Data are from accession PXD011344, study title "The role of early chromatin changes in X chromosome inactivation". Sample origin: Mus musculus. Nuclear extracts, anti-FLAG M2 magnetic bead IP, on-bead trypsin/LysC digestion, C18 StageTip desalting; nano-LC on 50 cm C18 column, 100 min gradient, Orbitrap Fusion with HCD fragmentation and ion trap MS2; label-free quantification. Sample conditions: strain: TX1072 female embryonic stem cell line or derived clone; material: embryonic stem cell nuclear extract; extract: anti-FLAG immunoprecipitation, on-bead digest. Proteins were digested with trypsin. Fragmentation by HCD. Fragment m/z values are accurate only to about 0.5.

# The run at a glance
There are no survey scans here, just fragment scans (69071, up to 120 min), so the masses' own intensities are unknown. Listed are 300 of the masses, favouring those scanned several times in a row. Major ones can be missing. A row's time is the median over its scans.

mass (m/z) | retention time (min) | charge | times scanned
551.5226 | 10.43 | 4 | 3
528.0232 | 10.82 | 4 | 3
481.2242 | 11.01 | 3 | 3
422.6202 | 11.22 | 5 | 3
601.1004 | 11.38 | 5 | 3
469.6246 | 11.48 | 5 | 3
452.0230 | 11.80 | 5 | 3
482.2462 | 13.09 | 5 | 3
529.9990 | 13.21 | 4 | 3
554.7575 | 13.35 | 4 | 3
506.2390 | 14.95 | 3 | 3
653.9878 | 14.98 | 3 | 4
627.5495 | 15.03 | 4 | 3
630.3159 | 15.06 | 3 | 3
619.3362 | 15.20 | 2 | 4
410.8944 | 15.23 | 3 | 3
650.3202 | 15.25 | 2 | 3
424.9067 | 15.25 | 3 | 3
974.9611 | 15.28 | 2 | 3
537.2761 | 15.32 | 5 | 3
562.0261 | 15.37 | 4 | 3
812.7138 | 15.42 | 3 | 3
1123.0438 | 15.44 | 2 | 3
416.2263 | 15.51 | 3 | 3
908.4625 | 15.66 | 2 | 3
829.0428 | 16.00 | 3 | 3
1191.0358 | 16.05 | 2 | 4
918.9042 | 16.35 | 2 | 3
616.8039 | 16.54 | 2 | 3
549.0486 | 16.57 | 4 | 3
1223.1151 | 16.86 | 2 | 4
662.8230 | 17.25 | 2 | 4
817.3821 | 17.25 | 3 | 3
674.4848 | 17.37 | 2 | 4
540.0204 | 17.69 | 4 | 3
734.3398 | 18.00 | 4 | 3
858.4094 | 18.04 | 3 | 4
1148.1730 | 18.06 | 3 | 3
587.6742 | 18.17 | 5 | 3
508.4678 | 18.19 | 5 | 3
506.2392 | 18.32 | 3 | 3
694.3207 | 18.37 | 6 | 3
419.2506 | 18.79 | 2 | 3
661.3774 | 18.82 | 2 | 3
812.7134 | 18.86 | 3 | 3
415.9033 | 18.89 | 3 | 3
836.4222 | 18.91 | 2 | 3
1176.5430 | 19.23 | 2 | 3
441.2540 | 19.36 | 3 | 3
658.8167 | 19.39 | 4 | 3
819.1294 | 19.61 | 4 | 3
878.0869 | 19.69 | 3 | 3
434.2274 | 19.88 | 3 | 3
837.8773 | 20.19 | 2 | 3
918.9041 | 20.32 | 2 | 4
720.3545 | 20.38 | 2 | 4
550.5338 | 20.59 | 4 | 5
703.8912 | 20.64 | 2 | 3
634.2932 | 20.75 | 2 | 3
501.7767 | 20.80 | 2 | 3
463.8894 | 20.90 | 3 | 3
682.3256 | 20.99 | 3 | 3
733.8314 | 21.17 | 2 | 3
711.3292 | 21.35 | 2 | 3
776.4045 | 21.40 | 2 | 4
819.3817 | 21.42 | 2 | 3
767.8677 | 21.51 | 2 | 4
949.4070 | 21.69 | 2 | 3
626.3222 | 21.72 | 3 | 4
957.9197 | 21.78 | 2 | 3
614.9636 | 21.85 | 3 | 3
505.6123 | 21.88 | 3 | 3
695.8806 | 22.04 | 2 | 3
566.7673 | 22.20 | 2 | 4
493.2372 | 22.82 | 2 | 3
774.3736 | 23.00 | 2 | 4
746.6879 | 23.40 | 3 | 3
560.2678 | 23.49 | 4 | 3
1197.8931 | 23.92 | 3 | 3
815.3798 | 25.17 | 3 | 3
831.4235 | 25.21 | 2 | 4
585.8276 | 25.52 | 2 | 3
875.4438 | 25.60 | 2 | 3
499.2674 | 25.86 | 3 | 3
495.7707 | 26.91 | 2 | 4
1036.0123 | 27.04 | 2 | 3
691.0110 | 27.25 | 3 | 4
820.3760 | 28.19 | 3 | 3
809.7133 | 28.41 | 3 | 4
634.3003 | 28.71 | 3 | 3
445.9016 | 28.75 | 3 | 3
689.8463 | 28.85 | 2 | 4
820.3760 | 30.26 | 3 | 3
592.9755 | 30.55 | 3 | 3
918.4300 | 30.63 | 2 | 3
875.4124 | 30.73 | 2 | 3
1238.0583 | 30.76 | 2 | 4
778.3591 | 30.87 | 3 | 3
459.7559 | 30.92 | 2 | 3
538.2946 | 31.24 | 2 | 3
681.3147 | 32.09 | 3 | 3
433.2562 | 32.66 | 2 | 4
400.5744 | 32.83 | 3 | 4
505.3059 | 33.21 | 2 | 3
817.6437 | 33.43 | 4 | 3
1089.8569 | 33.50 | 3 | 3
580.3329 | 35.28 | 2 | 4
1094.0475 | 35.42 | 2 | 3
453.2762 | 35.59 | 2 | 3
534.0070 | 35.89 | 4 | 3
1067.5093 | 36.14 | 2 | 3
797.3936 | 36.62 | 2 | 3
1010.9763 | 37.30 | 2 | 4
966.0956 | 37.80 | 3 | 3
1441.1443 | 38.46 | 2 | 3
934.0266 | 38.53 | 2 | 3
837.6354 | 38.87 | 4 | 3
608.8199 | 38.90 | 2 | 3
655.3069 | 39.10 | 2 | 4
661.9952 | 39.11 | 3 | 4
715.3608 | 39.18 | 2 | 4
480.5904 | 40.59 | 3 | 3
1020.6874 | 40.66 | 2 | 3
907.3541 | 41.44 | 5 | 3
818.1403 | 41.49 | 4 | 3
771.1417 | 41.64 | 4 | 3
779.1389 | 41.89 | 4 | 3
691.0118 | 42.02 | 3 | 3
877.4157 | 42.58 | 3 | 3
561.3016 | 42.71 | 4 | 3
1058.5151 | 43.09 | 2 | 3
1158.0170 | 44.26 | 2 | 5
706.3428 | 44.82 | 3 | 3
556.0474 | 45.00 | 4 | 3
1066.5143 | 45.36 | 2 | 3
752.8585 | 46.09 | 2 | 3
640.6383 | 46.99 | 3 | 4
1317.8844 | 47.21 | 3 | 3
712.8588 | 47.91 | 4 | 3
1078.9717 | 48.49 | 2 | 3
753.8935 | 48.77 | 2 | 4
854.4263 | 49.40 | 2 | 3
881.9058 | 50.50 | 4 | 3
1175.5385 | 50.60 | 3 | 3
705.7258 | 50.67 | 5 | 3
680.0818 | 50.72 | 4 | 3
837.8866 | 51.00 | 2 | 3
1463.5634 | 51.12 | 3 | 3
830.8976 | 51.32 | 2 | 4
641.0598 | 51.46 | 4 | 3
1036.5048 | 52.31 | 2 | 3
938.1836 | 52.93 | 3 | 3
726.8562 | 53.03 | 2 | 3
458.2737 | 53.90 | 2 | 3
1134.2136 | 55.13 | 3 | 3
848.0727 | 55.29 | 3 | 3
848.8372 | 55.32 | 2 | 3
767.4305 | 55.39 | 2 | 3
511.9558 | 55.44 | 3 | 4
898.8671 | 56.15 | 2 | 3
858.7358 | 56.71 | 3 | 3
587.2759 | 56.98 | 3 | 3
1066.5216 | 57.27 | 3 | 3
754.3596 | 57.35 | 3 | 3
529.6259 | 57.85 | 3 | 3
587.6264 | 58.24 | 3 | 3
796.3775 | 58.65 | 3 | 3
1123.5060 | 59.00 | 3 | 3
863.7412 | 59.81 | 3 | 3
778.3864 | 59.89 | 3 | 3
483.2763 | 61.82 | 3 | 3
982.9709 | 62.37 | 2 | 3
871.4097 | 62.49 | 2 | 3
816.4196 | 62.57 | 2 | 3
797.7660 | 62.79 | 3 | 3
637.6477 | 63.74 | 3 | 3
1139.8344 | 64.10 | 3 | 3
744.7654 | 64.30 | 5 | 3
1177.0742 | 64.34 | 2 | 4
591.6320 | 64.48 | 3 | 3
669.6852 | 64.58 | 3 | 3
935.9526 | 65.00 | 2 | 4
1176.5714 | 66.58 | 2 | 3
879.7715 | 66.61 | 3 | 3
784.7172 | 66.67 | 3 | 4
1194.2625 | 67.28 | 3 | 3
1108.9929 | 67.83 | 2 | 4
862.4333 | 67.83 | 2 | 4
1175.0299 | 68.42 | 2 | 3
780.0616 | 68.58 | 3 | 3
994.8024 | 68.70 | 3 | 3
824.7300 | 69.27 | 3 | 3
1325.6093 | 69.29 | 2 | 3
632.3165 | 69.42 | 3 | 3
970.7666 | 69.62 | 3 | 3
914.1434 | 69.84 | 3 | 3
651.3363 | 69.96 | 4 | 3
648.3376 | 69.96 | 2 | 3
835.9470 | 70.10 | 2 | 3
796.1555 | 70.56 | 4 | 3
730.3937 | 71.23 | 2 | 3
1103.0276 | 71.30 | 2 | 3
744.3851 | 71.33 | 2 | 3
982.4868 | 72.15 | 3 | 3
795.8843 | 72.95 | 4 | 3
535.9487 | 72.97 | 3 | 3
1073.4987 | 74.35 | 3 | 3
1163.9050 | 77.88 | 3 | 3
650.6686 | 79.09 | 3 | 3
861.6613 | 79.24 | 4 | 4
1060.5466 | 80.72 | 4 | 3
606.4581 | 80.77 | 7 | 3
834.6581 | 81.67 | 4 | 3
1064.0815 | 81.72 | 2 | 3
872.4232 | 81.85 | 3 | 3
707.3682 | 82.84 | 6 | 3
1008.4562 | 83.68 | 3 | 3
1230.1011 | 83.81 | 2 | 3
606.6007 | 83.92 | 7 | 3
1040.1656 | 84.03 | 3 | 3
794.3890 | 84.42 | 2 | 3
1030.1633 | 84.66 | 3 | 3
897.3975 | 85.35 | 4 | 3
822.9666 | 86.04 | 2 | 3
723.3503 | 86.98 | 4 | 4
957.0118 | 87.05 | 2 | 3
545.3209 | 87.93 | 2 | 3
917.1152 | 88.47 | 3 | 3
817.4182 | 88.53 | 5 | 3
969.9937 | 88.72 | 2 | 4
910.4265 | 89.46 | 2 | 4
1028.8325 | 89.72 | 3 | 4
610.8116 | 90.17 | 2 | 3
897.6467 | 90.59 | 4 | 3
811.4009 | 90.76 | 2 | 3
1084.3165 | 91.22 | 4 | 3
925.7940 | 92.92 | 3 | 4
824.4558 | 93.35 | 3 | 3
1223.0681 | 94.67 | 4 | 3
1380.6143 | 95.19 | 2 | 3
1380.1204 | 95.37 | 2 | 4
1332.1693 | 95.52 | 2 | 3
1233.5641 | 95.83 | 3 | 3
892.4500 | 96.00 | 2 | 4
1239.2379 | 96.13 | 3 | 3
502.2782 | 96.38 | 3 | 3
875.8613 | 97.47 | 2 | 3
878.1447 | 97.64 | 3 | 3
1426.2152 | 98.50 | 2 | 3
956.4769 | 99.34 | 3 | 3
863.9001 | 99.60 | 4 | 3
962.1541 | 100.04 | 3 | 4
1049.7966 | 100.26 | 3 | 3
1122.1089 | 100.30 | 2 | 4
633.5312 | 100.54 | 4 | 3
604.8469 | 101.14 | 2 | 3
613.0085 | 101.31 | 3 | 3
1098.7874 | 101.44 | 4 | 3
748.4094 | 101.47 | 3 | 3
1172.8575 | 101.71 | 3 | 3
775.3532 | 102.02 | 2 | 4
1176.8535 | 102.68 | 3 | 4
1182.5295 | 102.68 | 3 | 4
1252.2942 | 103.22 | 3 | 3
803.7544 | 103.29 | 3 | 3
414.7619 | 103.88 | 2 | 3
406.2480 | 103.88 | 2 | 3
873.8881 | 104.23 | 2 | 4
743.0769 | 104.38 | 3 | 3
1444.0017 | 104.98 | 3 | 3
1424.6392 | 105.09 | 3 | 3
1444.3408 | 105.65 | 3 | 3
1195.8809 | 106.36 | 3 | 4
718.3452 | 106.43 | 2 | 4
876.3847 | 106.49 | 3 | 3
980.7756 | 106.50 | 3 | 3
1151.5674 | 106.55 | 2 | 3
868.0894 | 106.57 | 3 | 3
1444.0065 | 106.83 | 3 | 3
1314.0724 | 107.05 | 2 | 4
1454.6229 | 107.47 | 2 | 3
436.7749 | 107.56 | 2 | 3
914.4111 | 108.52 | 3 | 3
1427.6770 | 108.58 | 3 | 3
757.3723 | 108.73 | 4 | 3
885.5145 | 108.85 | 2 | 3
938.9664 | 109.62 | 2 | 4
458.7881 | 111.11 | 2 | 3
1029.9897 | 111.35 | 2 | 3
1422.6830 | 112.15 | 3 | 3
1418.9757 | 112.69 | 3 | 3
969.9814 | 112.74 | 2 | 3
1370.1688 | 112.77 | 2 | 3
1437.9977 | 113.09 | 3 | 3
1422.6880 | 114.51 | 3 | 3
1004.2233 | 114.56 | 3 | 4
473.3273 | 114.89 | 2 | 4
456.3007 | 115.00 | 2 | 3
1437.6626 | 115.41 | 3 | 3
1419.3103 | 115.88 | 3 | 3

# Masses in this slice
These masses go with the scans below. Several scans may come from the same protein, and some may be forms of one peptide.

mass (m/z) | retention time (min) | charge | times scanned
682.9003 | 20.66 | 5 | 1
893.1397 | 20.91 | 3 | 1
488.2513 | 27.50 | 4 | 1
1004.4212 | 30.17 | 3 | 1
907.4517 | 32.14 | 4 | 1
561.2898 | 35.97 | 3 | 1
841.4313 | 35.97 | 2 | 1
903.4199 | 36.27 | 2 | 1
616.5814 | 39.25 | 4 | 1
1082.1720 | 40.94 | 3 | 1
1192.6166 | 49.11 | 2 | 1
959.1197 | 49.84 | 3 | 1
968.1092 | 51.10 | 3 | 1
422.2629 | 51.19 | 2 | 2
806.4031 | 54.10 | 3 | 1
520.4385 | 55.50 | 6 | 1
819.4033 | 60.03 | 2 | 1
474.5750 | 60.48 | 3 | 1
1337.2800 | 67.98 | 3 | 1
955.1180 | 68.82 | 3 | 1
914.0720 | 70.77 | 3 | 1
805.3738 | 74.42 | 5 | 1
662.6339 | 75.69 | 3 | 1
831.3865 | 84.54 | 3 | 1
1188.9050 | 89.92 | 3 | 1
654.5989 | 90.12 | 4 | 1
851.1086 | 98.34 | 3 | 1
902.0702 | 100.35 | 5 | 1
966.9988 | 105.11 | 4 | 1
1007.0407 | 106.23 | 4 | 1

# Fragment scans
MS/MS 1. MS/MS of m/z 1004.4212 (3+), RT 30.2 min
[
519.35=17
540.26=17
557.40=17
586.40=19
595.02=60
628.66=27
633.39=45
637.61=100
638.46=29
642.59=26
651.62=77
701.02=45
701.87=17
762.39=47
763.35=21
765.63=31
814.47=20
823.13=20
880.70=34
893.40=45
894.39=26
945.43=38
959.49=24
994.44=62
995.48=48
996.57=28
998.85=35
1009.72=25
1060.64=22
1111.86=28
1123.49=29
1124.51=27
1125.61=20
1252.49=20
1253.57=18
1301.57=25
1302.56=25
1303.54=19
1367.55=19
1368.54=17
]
Candidate sequences:
1. WTHDKYQGDGIVEDDEETMENNEEK	secure
Protein: Bcl-2-associated transcription factor 1 (Bclaf1, Q8K019)
Ion assignments: 519.35 (y4+); 540.26 (b4+); 595.02 (b10++); 633.39 (y5+); 651.62 (b11++); 701.02 (b12++); 762.39 (y6+); 763.35 (y6+ iso1); 765.63 (b13++); 823.13 (b14++); 880.70 (b15++); 893.40 (y7+); 894.39 (y7+ iso1); 959.49 (b7+); 994.44 (y8+); 995.48 (y8+ iso1); 1009.72 (b17++); 1123.49 (y9+); 1252.49 (y10+); 1253.57 (y10+ iso1); 1301.57 (b11+); 1302.56 (b11+ iso1); 1367.55 (y11+)

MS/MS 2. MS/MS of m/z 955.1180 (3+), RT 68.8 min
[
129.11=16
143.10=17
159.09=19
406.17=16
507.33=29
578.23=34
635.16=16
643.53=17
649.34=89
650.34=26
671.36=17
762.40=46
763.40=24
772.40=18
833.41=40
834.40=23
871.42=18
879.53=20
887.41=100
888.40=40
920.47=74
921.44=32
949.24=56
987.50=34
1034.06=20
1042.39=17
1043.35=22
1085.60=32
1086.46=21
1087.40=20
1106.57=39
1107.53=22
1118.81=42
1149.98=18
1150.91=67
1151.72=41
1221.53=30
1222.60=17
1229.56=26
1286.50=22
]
Candidate sequences:
1. SGARGELTDPTGSGLDQDWSAIAATQCR	secure
Protein: Inositol 1,4,5-trisphosphate-gated calcium channel ITPR3 (Itpr3, P70227)
Ion assignments: 159.09 (immonium W); 406.17 (y3+); 507.33 (y4+); 578.23 (y5+); 649.34 (y6+); 650.34 (y6+ iso1); 671.36 (b7+); 762.40 (y7+); 763.40 (y7+ iso1); 772.40 (b8+); 833.41 (y8+); 834.40 (y8+ iso1); 879.53 (b18++); 887.41 (b9+); 888.40 (b9+ iso1); 920.47 (y9+); 921.44 (y9+ iso1); 949.24 (precursor-H2O+++); 1042.39 (b21-H2O++); 1085.60 (b11+); 1086.46 (b11+ iso1); 1106.57 (y10+); 1107.53 (y10+ iso1); 1221.53 (y11+); 1222.60 (y11+ iso1); 1229.56 (b13+ or b25++); 1286.50 (b14+)

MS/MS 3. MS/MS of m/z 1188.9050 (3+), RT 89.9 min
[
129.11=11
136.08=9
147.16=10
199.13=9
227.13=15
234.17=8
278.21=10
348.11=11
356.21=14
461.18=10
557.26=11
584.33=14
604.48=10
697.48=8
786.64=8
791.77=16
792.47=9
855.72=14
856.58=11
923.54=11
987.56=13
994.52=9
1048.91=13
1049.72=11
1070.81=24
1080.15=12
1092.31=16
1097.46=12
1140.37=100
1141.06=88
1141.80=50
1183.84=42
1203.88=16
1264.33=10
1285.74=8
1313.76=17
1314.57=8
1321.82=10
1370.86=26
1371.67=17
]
Candidate sequences:
1. LLEIDLKNGYGFVEFEDSRDADDAVYELNSK	secure
Protein: Serine/arginine-rich splicing factor 6 (Srsf6, Q3TWW8)
Ion assignments: 129.11 (y1-H2O+); 136.08 (immonium Y); 147.16 (y1+); 199.13 (a2+); 227.13 (b2+); 234.17 (y2+); 348.11 (y3+); 356.21 (b3+); 461.18 (y4+); 584.33 (b5+); 697.48 (b6+); 791.77 (y14++); 923.54 (y8+); 987.56 (y17++); 994.52 (y26+++); 1070.81 (y28+++); 1140.37 (b30+++); 1203.88 (y21++); 1264.33 (b22++); 1313.76 (y23++); 1321.82 (b23++); 1370.86 (y24++)

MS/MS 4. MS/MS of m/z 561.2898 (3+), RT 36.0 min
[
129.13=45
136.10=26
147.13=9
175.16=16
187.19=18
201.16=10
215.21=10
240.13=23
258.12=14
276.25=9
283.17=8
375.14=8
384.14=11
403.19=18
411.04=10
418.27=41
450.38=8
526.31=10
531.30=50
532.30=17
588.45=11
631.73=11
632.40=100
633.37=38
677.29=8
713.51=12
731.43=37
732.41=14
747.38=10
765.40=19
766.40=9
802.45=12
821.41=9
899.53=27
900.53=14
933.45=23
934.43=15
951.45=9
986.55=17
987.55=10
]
Candidate sequences:
1. EQYFKSPAVTLNER	secure
Protein: Bcl-2-associated transcription factor 1 (Bclaf1, Q8K019)
Ion assignments: 136.10 (immonium Y); 175.16 (y1+); 240.13 (b2-H2O+); 258.12 (b2+); 403.19 (b3-H2O+); 418.27 (y3+); 450.38 (y8++); 531.30 (y4+); 532.30 (y4+ iso1); 631.73 (y11++); 632.40 (y5+); 633.37 (y5+ iso1); 731.43 (y6+); 732.41 (y6+ iso1); 765.40 (b6-H2O+); 802.45 (y7+); 899.53 (y8+); 900.53 (y8+ iso1); 933.45 (b8-H2O+); 934.43 (b8-H2O+ iso1); 951.45 (b8+); 986.55 (y9+); 987.55 (y9+ iso1)

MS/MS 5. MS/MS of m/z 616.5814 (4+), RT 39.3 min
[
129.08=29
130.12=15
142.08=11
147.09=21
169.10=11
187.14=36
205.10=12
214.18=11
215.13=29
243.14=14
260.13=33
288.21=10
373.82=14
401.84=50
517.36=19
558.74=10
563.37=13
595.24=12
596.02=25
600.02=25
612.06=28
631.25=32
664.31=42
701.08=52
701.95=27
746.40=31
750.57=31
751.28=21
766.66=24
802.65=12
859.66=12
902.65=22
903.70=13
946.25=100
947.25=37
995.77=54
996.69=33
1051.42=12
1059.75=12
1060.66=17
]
Candidate sequences:
1. LTMQVSSLQREPFTVTQGKGQK	secure
Protein: Protein DEK (Dek, Q7TNV0)
Ion assignments: 129.08 (y1-H2O+); 147.09 (y1+); 187.14 (a2+); 215.13 (b2+); 373.82 (y7++); 517.36 (y5+); 596.02 (y11++); 612.06 (precursor-H2O++++); 631.25 (y17+++); 664.31 (y18+++); 746.40 (y7+); 750.57 (y20+++ or b13-H2O++); 802.65 (y14++); 859.66 (b15++); 902.65 (y16++); 946.25 (y17++); 995.77 (y18++); 1059.75 (y19++)

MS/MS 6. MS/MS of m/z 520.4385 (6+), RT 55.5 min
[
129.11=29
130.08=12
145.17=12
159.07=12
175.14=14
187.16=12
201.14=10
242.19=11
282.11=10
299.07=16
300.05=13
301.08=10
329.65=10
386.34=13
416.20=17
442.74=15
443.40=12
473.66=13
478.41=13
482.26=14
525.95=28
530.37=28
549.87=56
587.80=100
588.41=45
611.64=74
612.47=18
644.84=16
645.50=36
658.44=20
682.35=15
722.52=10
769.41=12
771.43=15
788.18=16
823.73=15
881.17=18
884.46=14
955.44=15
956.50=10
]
Candidate sequences: none found

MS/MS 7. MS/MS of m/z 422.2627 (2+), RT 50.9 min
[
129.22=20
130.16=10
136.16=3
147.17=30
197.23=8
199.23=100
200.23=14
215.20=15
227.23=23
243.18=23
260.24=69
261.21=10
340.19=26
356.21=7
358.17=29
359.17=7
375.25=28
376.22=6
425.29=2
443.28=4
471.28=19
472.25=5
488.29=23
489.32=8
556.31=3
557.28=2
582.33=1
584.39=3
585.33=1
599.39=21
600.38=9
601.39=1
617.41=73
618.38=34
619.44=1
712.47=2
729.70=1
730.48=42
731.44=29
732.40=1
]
Relative to scan 3, the neutral mass is about 2721.18 Da lighter. Recurring here: scan 3's b2+, b3+, b5+ and y1+.
Candidate sequences:
1. LLEIDLK	secure
Protein: Serine/arginine-rich splicing factor 6 (Srsf6, Q3TWW8)
Ion assignments: 129.22 (y1-H2O+); 147.17 (y1+); 199.23 (a2+); 227.23 (b2+); 243.18 (y2-NH3+); 260.24 (y2+); 356.21 (b3+); 358.17 (y3-NH3+); 359.17 (y3-NH3+ iso1); 375.25 (y3+); 376.22 (y3+ iso1); 471.28 (y4-NH3+); 472.25 (y4-NH3+ iso1); 488.29 (y4+); 489.32 (y4+ iso1); 556.31 (a5+); 584.39 (b5+); 585.33 (b5+ iso1); 599.39 (y5-H2O+); 617.41 (y5+); 618.38 (y5+ iso1); 712.47 (y6-H2O+); 730.48 (y6+)

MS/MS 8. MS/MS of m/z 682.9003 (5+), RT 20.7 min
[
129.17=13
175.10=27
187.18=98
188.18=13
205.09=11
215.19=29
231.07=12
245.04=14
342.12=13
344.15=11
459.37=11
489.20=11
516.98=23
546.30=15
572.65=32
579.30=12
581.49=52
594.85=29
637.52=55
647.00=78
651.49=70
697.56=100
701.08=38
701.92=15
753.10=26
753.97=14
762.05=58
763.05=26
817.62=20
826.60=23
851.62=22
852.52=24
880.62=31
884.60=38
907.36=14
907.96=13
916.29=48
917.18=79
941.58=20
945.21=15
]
Relative to scan 1, this peptide measures about 399.22 Da heavier. Shared peaks include that scan's b10++, b11++, b12++ and b15++.
Candidate sequences:
1. WTHDKYQGDGIVEDDEETMENNEEKKDR	secure
Protein: Bcl-2-associated transcription factor 1 (Bclaf1, Q8K019)
Ion assignments: 175.10 (y1+); 516.98 (y8++); 546.30 (y4+); 594.85 (b10++); 647.00 (y10++); 651.49 (b11++); 697.56 (y11++); 701.08 (b12++); 762.05 (y12++); 826.60 (y13++); 880.62 (b15++); 941.58 (y15++); 945.21 (b16++)

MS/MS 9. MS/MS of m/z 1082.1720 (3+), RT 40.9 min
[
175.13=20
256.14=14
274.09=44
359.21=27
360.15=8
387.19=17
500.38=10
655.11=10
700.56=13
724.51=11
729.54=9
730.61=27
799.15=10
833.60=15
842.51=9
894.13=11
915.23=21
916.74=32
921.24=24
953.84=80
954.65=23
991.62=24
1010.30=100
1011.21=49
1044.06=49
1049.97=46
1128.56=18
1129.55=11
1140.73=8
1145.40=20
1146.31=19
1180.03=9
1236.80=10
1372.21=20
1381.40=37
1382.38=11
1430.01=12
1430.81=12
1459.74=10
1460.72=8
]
Candidate sequences: unassigned

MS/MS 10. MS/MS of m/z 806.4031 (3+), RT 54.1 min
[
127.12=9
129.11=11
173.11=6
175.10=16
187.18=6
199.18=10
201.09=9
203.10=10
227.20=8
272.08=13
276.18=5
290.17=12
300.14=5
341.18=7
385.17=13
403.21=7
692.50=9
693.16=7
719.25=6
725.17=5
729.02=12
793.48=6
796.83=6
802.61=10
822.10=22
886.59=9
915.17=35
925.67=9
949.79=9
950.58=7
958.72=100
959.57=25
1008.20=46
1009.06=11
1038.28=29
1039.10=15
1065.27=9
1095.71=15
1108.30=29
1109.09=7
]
Candidate sequences:
1. AMSLVSGEGEGEQNEIRILQEK	secure
Protein: Inositol 1,4,5-trisphosphate-gated calcium channel ITPR3 (Itpr3, P70227)
Ion assignments: 129.11 (y1-H2O+); 175.10 (a2+); 203.10 (b2+); 272.08 (b3-H2O+); 276.18 (y2+); 290.17 (b3+); 385.17 (b4-H2O+); 403.21 (b4+); 729.02 (y12++); 793.48 (y13++); 822.10 (y14++); 886.59 (y15++); 915.17 (y16++); 958.72 (y17++); 1008.20 (y18++); 1108.30 (y20++)

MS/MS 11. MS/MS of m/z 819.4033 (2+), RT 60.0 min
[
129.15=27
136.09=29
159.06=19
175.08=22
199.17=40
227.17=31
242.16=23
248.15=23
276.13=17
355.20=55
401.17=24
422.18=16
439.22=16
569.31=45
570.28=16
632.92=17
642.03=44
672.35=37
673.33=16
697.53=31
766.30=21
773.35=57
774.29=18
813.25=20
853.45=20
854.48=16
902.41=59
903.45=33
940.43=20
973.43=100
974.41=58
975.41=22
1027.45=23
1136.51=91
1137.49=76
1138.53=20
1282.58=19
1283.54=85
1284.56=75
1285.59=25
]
Candidate sequences:
1. LLQFYAETCPAPER	secure
Protein: Unconventional myosin-Ic (Myo1c, Q9WTI7)
Ion assignments: 136.09 (immonium Y); 175.08 (y1+); 199.17 (a2+); 227.17 (b2+); 355.20 (b3+); 401.17 (y3+); 569.31 (y5+); 570.28 (y5+ iso1); 672.35 (y6+); 673.33 (y6+ iso1); 773.35 (y7+); 774.29 (y7+ iso1); 902.41 (y8+); 903.45 (y8+ iso1); 973.43 (y9+); 974.41 (y9+ iso1); 1136.51 (y10+); 1137.49 (y10+ iso1); 1283.54 (y11+); 1284.56 (y11+ iso1)

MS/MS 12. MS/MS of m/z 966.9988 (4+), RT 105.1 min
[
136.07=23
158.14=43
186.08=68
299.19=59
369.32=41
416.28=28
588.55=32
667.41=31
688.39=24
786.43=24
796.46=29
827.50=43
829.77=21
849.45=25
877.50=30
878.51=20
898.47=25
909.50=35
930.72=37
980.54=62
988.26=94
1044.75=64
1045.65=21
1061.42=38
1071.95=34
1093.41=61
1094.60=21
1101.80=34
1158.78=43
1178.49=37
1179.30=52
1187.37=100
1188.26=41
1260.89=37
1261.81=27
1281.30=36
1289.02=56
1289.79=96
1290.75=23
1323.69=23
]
Candidate sequences:
1. NAIGGKFPLYNLGFGNNLNYNFLETLALENHGLAR	secure
Protein: Inter-alpha-trypsin inhibitor heavy chain H3 (Itih3, Q61704)
Ion assignments: 136.07 (immonium Y); 158.14 (a2+); 186.08 (b2+); 299.19 (b3+); 416.28 (y4+); 588.55 (b11++); 667.41 (y6+); 688.39 (b7+); 796.46 (y7+); 849.45 (y15++); 898.47 (b9+); 909.50 (y8+); 980.54 (y9+); 988.26 (y17++); 1044.75 (y18++); 1101.80 (y19++); 1158.78 (y20++); 1187.37 (y21++); 1260.89 (y22++); 1289.02 (y23++); 1323.69 (y12+)

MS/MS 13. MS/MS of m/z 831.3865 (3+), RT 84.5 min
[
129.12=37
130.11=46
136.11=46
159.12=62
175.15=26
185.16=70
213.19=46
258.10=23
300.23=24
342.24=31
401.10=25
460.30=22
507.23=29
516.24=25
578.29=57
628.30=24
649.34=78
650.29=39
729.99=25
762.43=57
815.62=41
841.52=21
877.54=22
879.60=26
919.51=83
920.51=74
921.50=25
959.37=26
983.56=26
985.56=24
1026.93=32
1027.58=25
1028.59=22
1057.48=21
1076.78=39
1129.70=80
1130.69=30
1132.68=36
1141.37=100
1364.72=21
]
Compared with scan 2, the neutral mass is about 371.19 Da lighter. The peaks in common include that scan's y4+, y5+, y6+, y7+ and y9+. Shifted by that mass: that scan's b7+ to 300.23 (b3+ here), b8+ to 401.10 (b4+ here), b9+ to 516.24 (b5+ here).
Candidate sequences:
1. GELTDPTGSGLDQDWSAIAATQCR	probable
Protein: Inositol 1,4,5-trisphosphate-gated calcium channel ITPR3 (Itpr3, P70227)
Ion assignments: 159.12 (immonium W); 175.15 (y1+); 300.23 (b3+); 401.10 (b4+); 507.23 (y4+); 516.24 (b5+); 578.29 (y5+); 649.34 (y6+); 650.29 (y6+ iso1); 762.43 (y7+); 920.51 (y9+); 921.50 (y9+ iso1)

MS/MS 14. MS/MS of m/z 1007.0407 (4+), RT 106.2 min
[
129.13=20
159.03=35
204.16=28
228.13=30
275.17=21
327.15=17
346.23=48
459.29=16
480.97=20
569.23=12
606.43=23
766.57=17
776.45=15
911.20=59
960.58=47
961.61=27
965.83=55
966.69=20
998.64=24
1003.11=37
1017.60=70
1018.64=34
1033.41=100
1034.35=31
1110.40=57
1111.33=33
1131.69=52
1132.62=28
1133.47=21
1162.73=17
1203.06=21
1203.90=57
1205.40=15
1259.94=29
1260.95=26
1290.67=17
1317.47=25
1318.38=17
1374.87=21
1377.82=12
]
Candidate sequences:
1. LNVAIVRPSIVGASWKEPFPGWIDNFNGPSGLFIAAGK	secure
Protein: Fatty acyl-CoA reductase 1 (Far1, Q922J9)
Ion assignments: 129.13 (y1-H2O+); 159.03 (immonium W); 204.16 (y2+); 228.13 (b2+); 275.17 (y3+); 327.15 (b3+); 346.23 (y4+); 459.29 (y5+); 480.97 (y10++); 606.43 (y6+); 766.57 (b7+); 776.45 (y8+); 911.20 (b17++); 960.58 (y10+); 961.61 (y10+ iso1); 965.83 (b26+++); 1017.60 (y11+); 1018.64 (y11+ iso1); 1033.41 (b19++); 1110.40 (b21++); 1131.69 (y12+); 1132.62 (y12+ iso1); 1162.73 (b11+); 1203.06 (b22++); 1259.94 (b23++); 1290.67 (b13+); 1317.47 (b24++); 1377.82 (b14+)

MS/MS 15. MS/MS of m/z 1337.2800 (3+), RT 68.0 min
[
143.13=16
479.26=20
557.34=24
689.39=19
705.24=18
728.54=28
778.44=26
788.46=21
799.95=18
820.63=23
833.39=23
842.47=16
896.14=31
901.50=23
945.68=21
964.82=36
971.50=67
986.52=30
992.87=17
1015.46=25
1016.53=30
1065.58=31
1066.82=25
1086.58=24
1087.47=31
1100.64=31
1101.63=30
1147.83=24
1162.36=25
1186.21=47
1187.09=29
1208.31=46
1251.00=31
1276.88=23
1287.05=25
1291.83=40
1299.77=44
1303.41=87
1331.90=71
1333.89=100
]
Candidate sequences: no peptide assigned

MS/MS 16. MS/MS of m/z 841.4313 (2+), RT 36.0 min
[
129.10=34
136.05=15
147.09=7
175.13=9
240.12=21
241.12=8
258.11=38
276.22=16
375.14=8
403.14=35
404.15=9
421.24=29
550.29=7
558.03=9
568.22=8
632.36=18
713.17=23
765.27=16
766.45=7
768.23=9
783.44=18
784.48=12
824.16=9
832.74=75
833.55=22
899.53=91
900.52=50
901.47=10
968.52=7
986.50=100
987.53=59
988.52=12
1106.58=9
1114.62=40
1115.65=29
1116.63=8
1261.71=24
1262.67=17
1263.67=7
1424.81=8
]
The same neutral mass as scan 4, in a different charge state and at about the same time. Shared peaks include that scan's b2+, y1+, y5+, y8+ and y9+.
Candidate sequences:
1. EQYFKSPAVTLNER	secure
Protein: Bcl-2-associated transcription factor 1 (Bclaf1, Q8K019)
Ion assignments: 136.05 (immonium Y); 175.13 (y1+); 240.12 (b2-H2O+); 258.11 (b2+); 403.14 (b3-H2O+); 421.24 (b3+); 550.29 (b4-H2O+); 558.03 (y10++); 568.22 (b4+); 632.36 (y5+); 713.17 (y12++); 765.27 (b6-H2O+); 783.44 (b6+); 832.74 (precursor-H2O++); 899.53 (y8+); 900.52 (y8+ iso1); 968.52 (y9-H2O+); 986.50 (y9+); 987.53 (y9+ iso1); 1114.62 (y10+); 1115.65 (y10+ iso1); 1261.71 (y11+); 1262.67 (y11+ iso1); 1424.81 (y12+)

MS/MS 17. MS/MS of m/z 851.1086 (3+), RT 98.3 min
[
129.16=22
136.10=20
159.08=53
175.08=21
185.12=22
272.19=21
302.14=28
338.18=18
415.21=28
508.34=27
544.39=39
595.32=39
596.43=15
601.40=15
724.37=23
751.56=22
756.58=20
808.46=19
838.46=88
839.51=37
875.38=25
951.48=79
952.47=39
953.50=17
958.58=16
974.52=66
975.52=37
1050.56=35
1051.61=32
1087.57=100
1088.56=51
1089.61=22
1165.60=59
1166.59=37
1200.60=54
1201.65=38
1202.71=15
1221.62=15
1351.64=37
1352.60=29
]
Candidate sequences:
1. LASGSKDTDVIIWDVINESGLYR	secure
Protein: WD repeat-containing protein 3 (Wdr3, Q8BHB4)
Ion assignments: 136.10 (immonium Y); 159.08 (immonium W); 175.08 (y1+); 185.12 (b2+); 272.19 (b3+); 338.18 (y2+); 508.34 (y4+); 544.39 (b11++ or b6+); 595.32 (y5+); 596.43 (y5+ iso1); 724.37 (y6+); 751.56 (b14++); 838.46 (y7+); 839.51 (y7+ iso1); 875.38 (b9+); 951.48 (y8+); 952.47 (y8+ iso1); 974.52 (b10+); 975.52 (b10+ iso1); 1050.56 (y9+); 1087.57 (b11+); 1088.56 (b11+ iso1); 1165.60 (y10+); 1166.59 (y10+ iso1); 1200.60 (b12+); 1201.65 (b12+ iso1); 1351.64 (y11+); 1352.60 (y11+ iso1)

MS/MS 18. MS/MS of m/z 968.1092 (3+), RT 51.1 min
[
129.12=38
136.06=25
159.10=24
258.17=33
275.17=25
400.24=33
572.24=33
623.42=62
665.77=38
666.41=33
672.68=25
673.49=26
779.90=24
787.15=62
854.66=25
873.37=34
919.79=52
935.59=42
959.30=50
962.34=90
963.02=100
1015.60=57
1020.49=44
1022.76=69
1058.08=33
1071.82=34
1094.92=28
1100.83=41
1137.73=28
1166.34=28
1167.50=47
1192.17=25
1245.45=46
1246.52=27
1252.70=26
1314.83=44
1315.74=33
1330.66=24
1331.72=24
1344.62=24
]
Candidate sequences:
1. GRADGDWDDQEVLDYFSDKESAKQK	probable
Protein: Bcl-2-associated transcription factor 1 (Bclaf1, Q8K019)
Ion assignments: 129.12 (y1-H2O+); 136.06 (immonium Y); 159.10 (immonium W); 258.17 (y2-NH3+); 275.17 (y2+); 400.24 (b4+); 572.24 (b6+); 623.42 (b11++); 665.77 (y11++); 672.68 (b12++); 779.90 (y13++); 787.15 (b14++); 873.37 (b8+); 962.34 (precursor-H2O+++); 1015.60 (y17++); 1020.49 (y9+); 1166.34 (y19++); 1167.50 (y10+); 1245.45 (b11+); 1246.52 (b11+ iso1); 1314.83 (b23++); 1330.66 (y11+); 1331.72 (y11+ iso1); 1344.62 (b12+)

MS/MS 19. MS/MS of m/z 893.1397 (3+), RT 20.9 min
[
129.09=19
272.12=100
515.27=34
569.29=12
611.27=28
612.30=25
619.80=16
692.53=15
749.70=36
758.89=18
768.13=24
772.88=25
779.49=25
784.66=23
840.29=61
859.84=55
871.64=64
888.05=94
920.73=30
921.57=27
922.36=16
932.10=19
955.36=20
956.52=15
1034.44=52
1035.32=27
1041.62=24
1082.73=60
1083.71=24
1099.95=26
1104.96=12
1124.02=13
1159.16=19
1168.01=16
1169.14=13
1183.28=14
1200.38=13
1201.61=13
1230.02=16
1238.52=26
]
Candidate sequences:
1. KDVHMPKHPELADKNVPNLHVMK	probable
Protein: Small ribosomal subunit protein eS10 (Rps10, P63325)
Ion assignments: 129.09 (y1-H2O+); 569.29 (y15+++); 611.27 (b5+); 692.53 (b12++); 749.70 (b13++); 768.13 (b20+++); 920.73 (b16++); 955.36 (b8-H2O+); 1034.44 (y18++); 1082.73 (b19++); 1099.95 (y19++); 1159.16 (y20-H2O++); 1168.01 (y20++)

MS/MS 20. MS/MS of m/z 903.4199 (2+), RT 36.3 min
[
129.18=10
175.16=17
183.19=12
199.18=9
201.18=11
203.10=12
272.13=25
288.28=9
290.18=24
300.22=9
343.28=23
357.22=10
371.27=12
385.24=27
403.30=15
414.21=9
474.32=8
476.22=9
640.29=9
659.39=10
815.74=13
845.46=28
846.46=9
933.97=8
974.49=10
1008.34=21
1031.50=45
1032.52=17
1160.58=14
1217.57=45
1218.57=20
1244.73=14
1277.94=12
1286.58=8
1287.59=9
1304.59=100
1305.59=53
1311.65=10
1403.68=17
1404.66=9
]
Compared with scan 10, this peptide measures about 611.36 Da lighter. The peaks in common include that scan's b2+, b3+ and b4+.
Candidate sequences:
1. AMSLVSGEGEGEQNEIR	secure
Protein: Inositol 1,4,5-trisphosphate-gated calcium channel ITPR3 (Itpr3, P70227)
Ion assignments: 175.16 (y1+ or a2+); 203.10 (b2+); 272.13 (b3-H2O+); 288.28 (y2+); 290.18 (b3+); 385.24 (b4-H2O+); 403.30 (b4+); 474.32 (a5+); 659.39 (y5+); 845.46 (y7+); 846.46 (y7+ iso1); 974.49 (y8+); 1031.50 (y9+); 1032.52 (y9+ iso1); 1160.58 (y10+); 1217.57 (y11+); 1218.57 (y11+ iso1); 1286.58 (y12-H2O+); 1287.59 (y12-NH3+); 1304.59 (y12+); 1305.59 (y12+ iso1); 1403.68 (y13+); 1404.66 (y13+ iso1)

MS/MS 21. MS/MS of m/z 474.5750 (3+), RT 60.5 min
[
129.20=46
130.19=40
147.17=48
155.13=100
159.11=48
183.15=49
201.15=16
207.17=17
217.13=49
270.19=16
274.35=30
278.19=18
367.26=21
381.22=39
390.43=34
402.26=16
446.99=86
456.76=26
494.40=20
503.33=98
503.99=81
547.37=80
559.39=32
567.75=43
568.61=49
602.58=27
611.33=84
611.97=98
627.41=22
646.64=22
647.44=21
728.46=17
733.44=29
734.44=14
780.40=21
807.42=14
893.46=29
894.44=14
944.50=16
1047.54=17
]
Candidate sequences:
1. EASELLRELCMK	secure
Protein: Unconventional myosin-Ic (Myo1c, Q9WTI7)
Ion assignments: 129.20 (y1-H2O+); 147.17 (y1+); 183.15 (b2-H2O+); 201.15 (b2+); 270.19 (b3-H2O+); 278.19 (y2+); 381.22 (y3+); 390.43 (y6++); 446.99 (y7++); 494.40 (y4+ or y8-H2O++); 503.33 (y8++); 567.75 (y9++); 602.58 (y10-H2O++); 611.33 (y10++); 646.64 (y11++)

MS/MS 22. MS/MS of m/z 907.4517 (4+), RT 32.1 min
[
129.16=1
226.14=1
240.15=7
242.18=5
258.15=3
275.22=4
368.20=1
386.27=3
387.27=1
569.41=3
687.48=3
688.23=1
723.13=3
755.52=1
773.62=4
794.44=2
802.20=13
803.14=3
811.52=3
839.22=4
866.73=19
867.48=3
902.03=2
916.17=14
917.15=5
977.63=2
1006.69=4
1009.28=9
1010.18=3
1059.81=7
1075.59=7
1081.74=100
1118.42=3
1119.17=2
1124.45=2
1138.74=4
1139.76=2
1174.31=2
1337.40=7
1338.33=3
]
Candidate sequences:
1. GSLQPQSGAKPTQASATWVEGTASTRPPSSSTGPGSR	probable
Protein: Zinc finger protein 219 (Znf219, Q6IQX8)
Ion assignments: 240.15 (b3-H2O+); 258.15 (b3+); 386.27 (b4+); 387.27 (b4+ iso1); 687.48 (y14++); 723.13 (y15++); 773.62 (y16++); 802.20 (y17++); 866.73 (y18++); 916.17 (y19++); 1009.28 (y20++); 1059.81 (y21++); 1138.74 (y23++); 1174.31 (y24++); 1337.40 (y27++)

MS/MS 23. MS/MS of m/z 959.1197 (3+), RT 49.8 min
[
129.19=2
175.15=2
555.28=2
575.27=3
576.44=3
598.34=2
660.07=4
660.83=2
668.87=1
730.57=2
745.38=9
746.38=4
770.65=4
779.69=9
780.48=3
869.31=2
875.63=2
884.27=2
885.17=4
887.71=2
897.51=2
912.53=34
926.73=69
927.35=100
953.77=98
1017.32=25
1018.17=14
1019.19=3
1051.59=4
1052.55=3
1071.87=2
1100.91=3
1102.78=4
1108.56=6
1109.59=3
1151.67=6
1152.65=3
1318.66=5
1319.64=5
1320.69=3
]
Candidate sequences:
1. ESSRDTS[Phospho]PVRSFQPLGPGYGISQSSR	favoured
Protein: CLIP-associating protein 2 (Clasp2, Q8BRT1), if the peptide is right
Ion assignments: 175.15 (y1+); 575.27 (b5+); 598.34 (b10++); 660.07 (y13++); 730.57 (b13-H3PO4++); 745.38 (b7-H3PO4+); 746.38 (b7-H3PO4+ iso1); 779.69 (b13++); 875.63 (b15-H2O++); 897.51 (y8+); 912.53 (b17-H3PO4++); 926.73 (precursor-H3PO4+++); 1017.32 (y19++); 1071.87 (b19++); 1100.91 (y20++); 1108.56 (y11+); 1109.59 (y11+ iso1); 1318.66 (y13+)

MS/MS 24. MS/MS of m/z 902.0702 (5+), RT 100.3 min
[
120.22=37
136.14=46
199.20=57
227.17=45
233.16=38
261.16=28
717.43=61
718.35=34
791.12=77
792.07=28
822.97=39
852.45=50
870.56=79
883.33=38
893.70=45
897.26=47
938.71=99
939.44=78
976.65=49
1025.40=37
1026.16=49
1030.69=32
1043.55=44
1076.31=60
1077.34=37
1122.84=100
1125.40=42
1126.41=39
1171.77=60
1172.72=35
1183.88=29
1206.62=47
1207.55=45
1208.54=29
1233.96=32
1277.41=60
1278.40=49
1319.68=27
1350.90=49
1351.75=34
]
Candidate sequences:
1. ILDDVKEDDYLNFILFSTDVTTWKDHLVQATPANLKEAK	probable
Protein: Inter-alpha-trypsin inhibitor heavy chain H3 (Itih3, Q61704)
Ion assignments: 120.22 (immonium F); 136.14 (immonium Y); 199.20 (a2+); 227.17 (b2+); 717.43 (b12++); 791.12 (b13++); 822.97 (y22+++); 870.56 (y8+); 938.71 (y25+++); 1043.55 (b9+); 1076.31 (y19++); 1206.62 (b10+); 1207.55 (b10+ iso1); 1233.96 (y22++); 1277.41 (y23++); 1319.68 (b11+); 1350.90 (y24++ or y35+++)

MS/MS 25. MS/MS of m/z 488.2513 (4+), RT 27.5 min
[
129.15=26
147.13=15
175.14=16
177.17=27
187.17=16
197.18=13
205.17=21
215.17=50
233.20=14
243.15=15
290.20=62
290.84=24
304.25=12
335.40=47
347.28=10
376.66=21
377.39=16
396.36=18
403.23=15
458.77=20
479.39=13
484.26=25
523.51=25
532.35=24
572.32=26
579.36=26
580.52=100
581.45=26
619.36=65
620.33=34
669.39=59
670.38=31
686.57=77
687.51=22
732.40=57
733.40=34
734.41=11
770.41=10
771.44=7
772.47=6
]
Candidate sequences:
1. LFDRLRDENPDFREK	secure
Protein: Fatty acyl-CoA reductase 1 (Far1, Q922J9)
Ion assignments: 129.15 (y1-H2O+); 147.13 (y1+); 233.20 (a2+); 243.15 (b2-H2O+); 290.20 (y4++); 396.36 (y6++); 458.77 (b7++); 523.51 (b8++); 532.35 (b4+); 579.36 (y4+); 580.52 (b9++); 686.57 (b11++)

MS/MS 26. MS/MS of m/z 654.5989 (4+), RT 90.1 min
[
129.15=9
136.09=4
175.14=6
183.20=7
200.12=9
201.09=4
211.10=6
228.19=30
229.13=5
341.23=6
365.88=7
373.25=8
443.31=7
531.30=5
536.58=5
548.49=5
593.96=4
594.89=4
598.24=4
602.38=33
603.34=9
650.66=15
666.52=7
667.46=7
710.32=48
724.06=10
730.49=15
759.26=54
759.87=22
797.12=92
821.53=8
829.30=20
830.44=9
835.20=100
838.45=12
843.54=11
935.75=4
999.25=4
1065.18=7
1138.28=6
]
Candidate sequences:
1. INLFMQFRDHLEEVLKGGDVVR	secure
Protein: Inositol 1,4,5-trisphosphate-gated calcium channel ITPR3 (Itpr3, P70227)
Ion assignments: 175.14 (y1+); 200.12 (a2+); 211.10 (b2-NH3+); 228.19 (b2+); 341.23 (b3+); 365.88 (y7++); 373.25 (y3+); 536.58 (y10++); 602.38 (y6+); 603.34 (y6+ iso1); 710.32 (y18+++ or b18+++); 730.49 (y7+); 759.26 (y19+++); 797.12 (y20+++); 835.20 (y21+++); 843.54 (y8+); 1138.28 (y19++)

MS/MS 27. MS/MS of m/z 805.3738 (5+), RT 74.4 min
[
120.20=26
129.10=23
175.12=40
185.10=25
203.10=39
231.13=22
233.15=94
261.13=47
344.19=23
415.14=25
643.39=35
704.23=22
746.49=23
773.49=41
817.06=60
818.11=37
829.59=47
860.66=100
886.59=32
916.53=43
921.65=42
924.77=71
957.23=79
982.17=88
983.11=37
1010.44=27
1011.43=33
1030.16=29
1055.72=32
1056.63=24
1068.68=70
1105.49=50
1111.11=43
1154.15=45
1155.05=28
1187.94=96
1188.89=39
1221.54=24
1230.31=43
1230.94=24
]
Candidate sequences:
1. LFTTTEQDEQGSKVSDFFDQSSFLHNEMEWQRR	secure
Protein: Inositol 1,4,5-trisphosphate-gated calcium channel ITPR3 (Itpr3, P70227)
Ion assignments: 120.20 (immonium F); 175.12 (y1+); 233.15 (a2+); 261.13 (b2+); 344.19 (b3-H2O+); 643.39 (y9++); 704.23 (y16+++); 773.49 (y11++); 817.06 (y12++); 860.66 (y13++); 957.23 (b17++); 982.17 (y15++); 1030.16 (y25+++); 1055.72 (y16++); 1111.11 (y27+++); 1154.15 (y28+++); 1230.31 (y19++); 1230.94 (b22-H2O++ or b22-NH3++)

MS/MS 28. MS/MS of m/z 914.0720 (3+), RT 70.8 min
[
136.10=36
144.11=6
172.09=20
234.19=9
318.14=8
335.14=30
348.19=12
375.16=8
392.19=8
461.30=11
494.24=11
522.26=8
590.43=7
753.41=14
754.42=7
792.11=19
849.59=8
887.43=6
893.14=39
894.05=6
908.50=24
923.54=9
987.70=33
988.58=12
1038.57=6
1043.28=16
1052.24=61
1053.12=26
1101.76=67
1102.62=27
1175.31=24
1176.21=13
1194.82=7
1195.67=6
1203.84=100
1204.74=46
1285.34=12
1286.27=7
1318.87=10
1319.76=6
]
Compared with scan 3, the neutral mass is about 824.50 Da lighter. Recurring here: that scan's y2+, y3+, y4+, y8+, y14++, y17++ and y21++.
Candidate sequences:
1. NGYGFVEFEDSRDADDAVYELNSK	secure
Protein: Serine/arginine-rich splicing factor 6 (Srsf6, Q3TWW8)
Ion assignments: 136.10 (immonium Y); 144.11 (a2+); 172.09 (b2+); 234.19 (y2+); 318.14 (b3-NH3+); 335.14 (b3+); 348.19 (y3+); 375.16 (b4-NH3+); 392.19 (b4+); 461.30 (y4+); 522.26 (b5-NH3+ or b9++); 590.43 (y5+); 753.41 (y6+); 754.42 (y6+ iso1); 792.11 (y14++); 849.59 (y15++); 923.54 (y8+); 987.70 (y17++); 1038.57 (y9+); 1052.24 (y18++); 1101.76 (y19++); 1175.31 (y20++); 1203.84 (y21++); 1285.34 (y22++)

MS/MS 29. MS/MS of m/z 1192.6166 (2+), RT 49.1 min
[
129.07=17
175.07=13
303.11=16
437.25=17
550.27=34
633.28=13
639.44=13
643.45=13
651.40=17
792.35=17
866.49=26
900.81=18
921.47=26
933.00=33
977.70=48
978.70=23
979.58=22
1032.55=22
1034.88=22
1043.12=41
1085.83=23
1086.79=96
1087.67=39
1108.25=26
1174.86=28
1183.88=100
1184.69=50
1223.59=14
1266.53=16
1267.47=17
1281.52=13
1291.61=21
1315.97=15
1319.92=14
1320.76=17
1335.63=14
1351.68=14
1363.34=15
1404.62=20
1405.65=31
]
Candidate sequences:
1. LVSHLTSQLNELKEQMTEQR	secure
Protein: Inositol 1,4,5-trisphosphate-gated calcium channel ITPR3 (Itpr3, P70227)
Ion assignments: 175.07 (y1+); 303.11 (y2+); 437.25 (b4+); 550.27 (b5+); 633.28 (b6-H2O+); 651.40 (b6+); 792.35 (y6+); 866.49 (b8+); 921.47 (y7+); 979.58 (b9+); 1032.55 (y8-NH3+ or b18-H2O++); 1043.12 (y17++); 1086.79 (y18++); 1183.88 (precursor-H2O++); 1291.61 (y10+); 1335.63 (b12+); 1405.65 (y11+)

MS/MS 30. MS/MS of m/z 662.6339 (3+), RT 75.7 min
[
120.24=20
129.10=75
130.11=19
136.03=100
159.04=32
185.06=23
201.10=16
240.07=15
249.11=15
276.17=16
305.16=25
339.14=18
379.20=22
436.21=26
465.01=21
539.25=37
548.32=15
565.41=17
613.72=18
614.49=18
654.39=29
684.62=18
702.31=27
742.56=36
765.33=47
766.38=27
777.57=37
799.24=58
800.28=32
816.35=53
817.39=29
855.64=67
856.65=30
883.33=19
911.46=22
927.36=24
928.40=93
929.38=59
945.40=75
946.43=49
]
Candidate sequences:
1. QLHWAEYIENYCMGTK	secure
Protein: Fatty acyl-CoA reductase 1 (Far1, Q922J9)
Ion assignments: 129.10 (y1-H2O+); 136.03 (immonium Y); 159.04 (immonium W); 305.16 (y3+); 379.20 (b3+); 436.21 (y4+); 539.25 (y5+); 548.32 (b4-NH3+); 565.41 (b4+); 702.31 (y6+); 765.33 (b6+); 766.38 (b6+ iso1); 816.35 (y7+); 817.39 (y7+ iso1); 911.46 (b15-H2O++ or b7-NH3+); 927.36 (y8-H2O+); 928.40 (b7+); 945.40 (y8+); 946.43 (y8+ iso1)

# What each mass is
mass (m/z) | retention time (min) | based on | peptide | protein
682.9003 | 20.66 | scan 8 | WTHDKYQGDGIVEDDEETMENNEEKKDR | Bclaf1
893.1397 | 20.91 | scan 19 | KDVHMPKHPELADKNVPNLHVMK | Rps10
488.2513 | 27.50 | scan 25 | LFDRLRDENPDFREK | Far1
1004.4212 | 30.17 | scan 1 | WTHDKYQGDGIVEDDEETMENNEEK | Bclaf1
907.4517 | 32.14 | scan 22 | GSLQPQSGAKPTQASATWVEGTASTRPPSSSTGPGSR | Znf219
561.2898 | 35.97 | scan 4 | EQYFKSPAVTLNER | Bclaf1
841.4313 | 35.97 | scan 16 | EQYFKSPAVTLNER | Bclaf1
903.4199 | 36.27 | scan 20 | AMSLVSGEGEGEQNEIR | Itpr3
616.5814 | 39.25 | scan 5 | LTMQVSSLQREPFTVTQGKGQK | Dek
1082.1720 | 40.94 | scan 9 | unknown | -
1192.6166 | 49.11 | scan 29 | LVSHLTSQLNELKEQMTEQR | Itpr3
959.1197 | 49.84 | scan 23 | ESSRDTS[Phospho]PVRSFQPLGPGYGISQSSR (uncertain) | Clasp2, if the peptide is right
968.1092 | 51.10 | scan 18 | GRADGDWDDQEVLDYFSDKESAKQK | Bclaf1
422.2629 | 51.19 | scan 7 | LLEIDLK | Srsf6
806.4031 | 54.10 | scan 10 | AMSLVSGEGEGEQNEIRILQEK | Itpr3
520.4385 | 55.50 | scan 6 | unknown | -
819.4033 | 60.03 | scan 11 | LLQFYAETCPAPER | Myo1c
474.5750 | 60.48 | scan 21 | EASELLRELCMK | Myo1c
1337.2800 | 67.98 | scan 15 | unknown | -
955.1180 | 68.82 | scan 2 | SGARGELTDPTGSGLDQDWSAIAATQCR | Itpr3
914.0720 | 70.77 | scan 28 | NGYGFVEFEDSRDADDAVYELNSK | Srsf6
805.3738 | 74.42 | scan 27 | LFTTTEQDEQGSKVSDFFDQSSFLHNEMEWQRR | Itpr3
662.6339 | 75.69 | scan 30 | QLHWAEYIENYCMGTK | Far1
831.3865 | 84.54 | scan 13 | GELTDPTGSGLDQDWSAIAATQCR | Itpr3
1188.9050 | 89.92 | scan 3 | LLEIDLKNGYGFVEFEDSRDADDAVYELNSK | Srsf6
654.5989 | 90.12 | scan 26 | INLFMQFRDHLEEVLKGGDVVR | Itpr3
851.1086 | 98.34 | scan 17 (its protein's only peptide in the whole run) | LASGSKDTDVIIWDVINESGLYR | Wdr3 (rests on one peptide)
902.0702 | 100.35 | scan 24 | ILDDVKEDDYLNFILFSTDVTTWKDHLVQATPANLKEAK | Itih3
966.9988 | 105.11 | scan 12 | NAIGGKFPLYNLGFGNNLNYNFLETLALENHGLAR | Itih3
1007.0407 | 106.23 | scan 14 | LNVAIVRPSIVGASWKEPFPGWIDNFNGPSGLFIAAGK | Far1

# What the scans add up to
- Scans 1, 4, 8, 16 and 18: 4 peptides of Bcl-2-associated transcription factor 1 (Bclaf1, Q8K019). These scans cover residues 367-391, 616-629 and 886-913 of its 919 residues.
- Scans 2, 10, 13, 20, 26, 27 and 29: 7 peptides of Inositol 1,4,5-trisphosphate-gated calcium channel ITPR3 (Itpr3, P70227). These scans cover residues 221-242, 1700-1727, 2154-2186, 2606-2627 and 2634-2653 of its 2670 residues.
- Scans 3, 7 and 28: 3 peptides of Serine/arginine-rich splicing factor 6 (Srsf6, Q3TWW8). These scans cover residues 28-58 of its 339 residues.
- Scans 11 and 21: 2 peptides of Unconventional myosin-Ic (Myo1c, Q9WTI7). These scans cover residues 153-166 and 842-853 of its 1063 residues.
- Scans 12 and 24: 2 peptides of Inter-alpha-trypsin inhibitor heavy chain H3 (Itih3, Q61704). These scans cover residues 310-348 and 414-448 of its 889 residues.
- Scans 14, 25 and 30: 3 peptides of Fatty acyl-CoA reductase 1 (Far1, Q922J9). These scans cover residues 64-78, 222-259 and 427-442 of its 515 residues.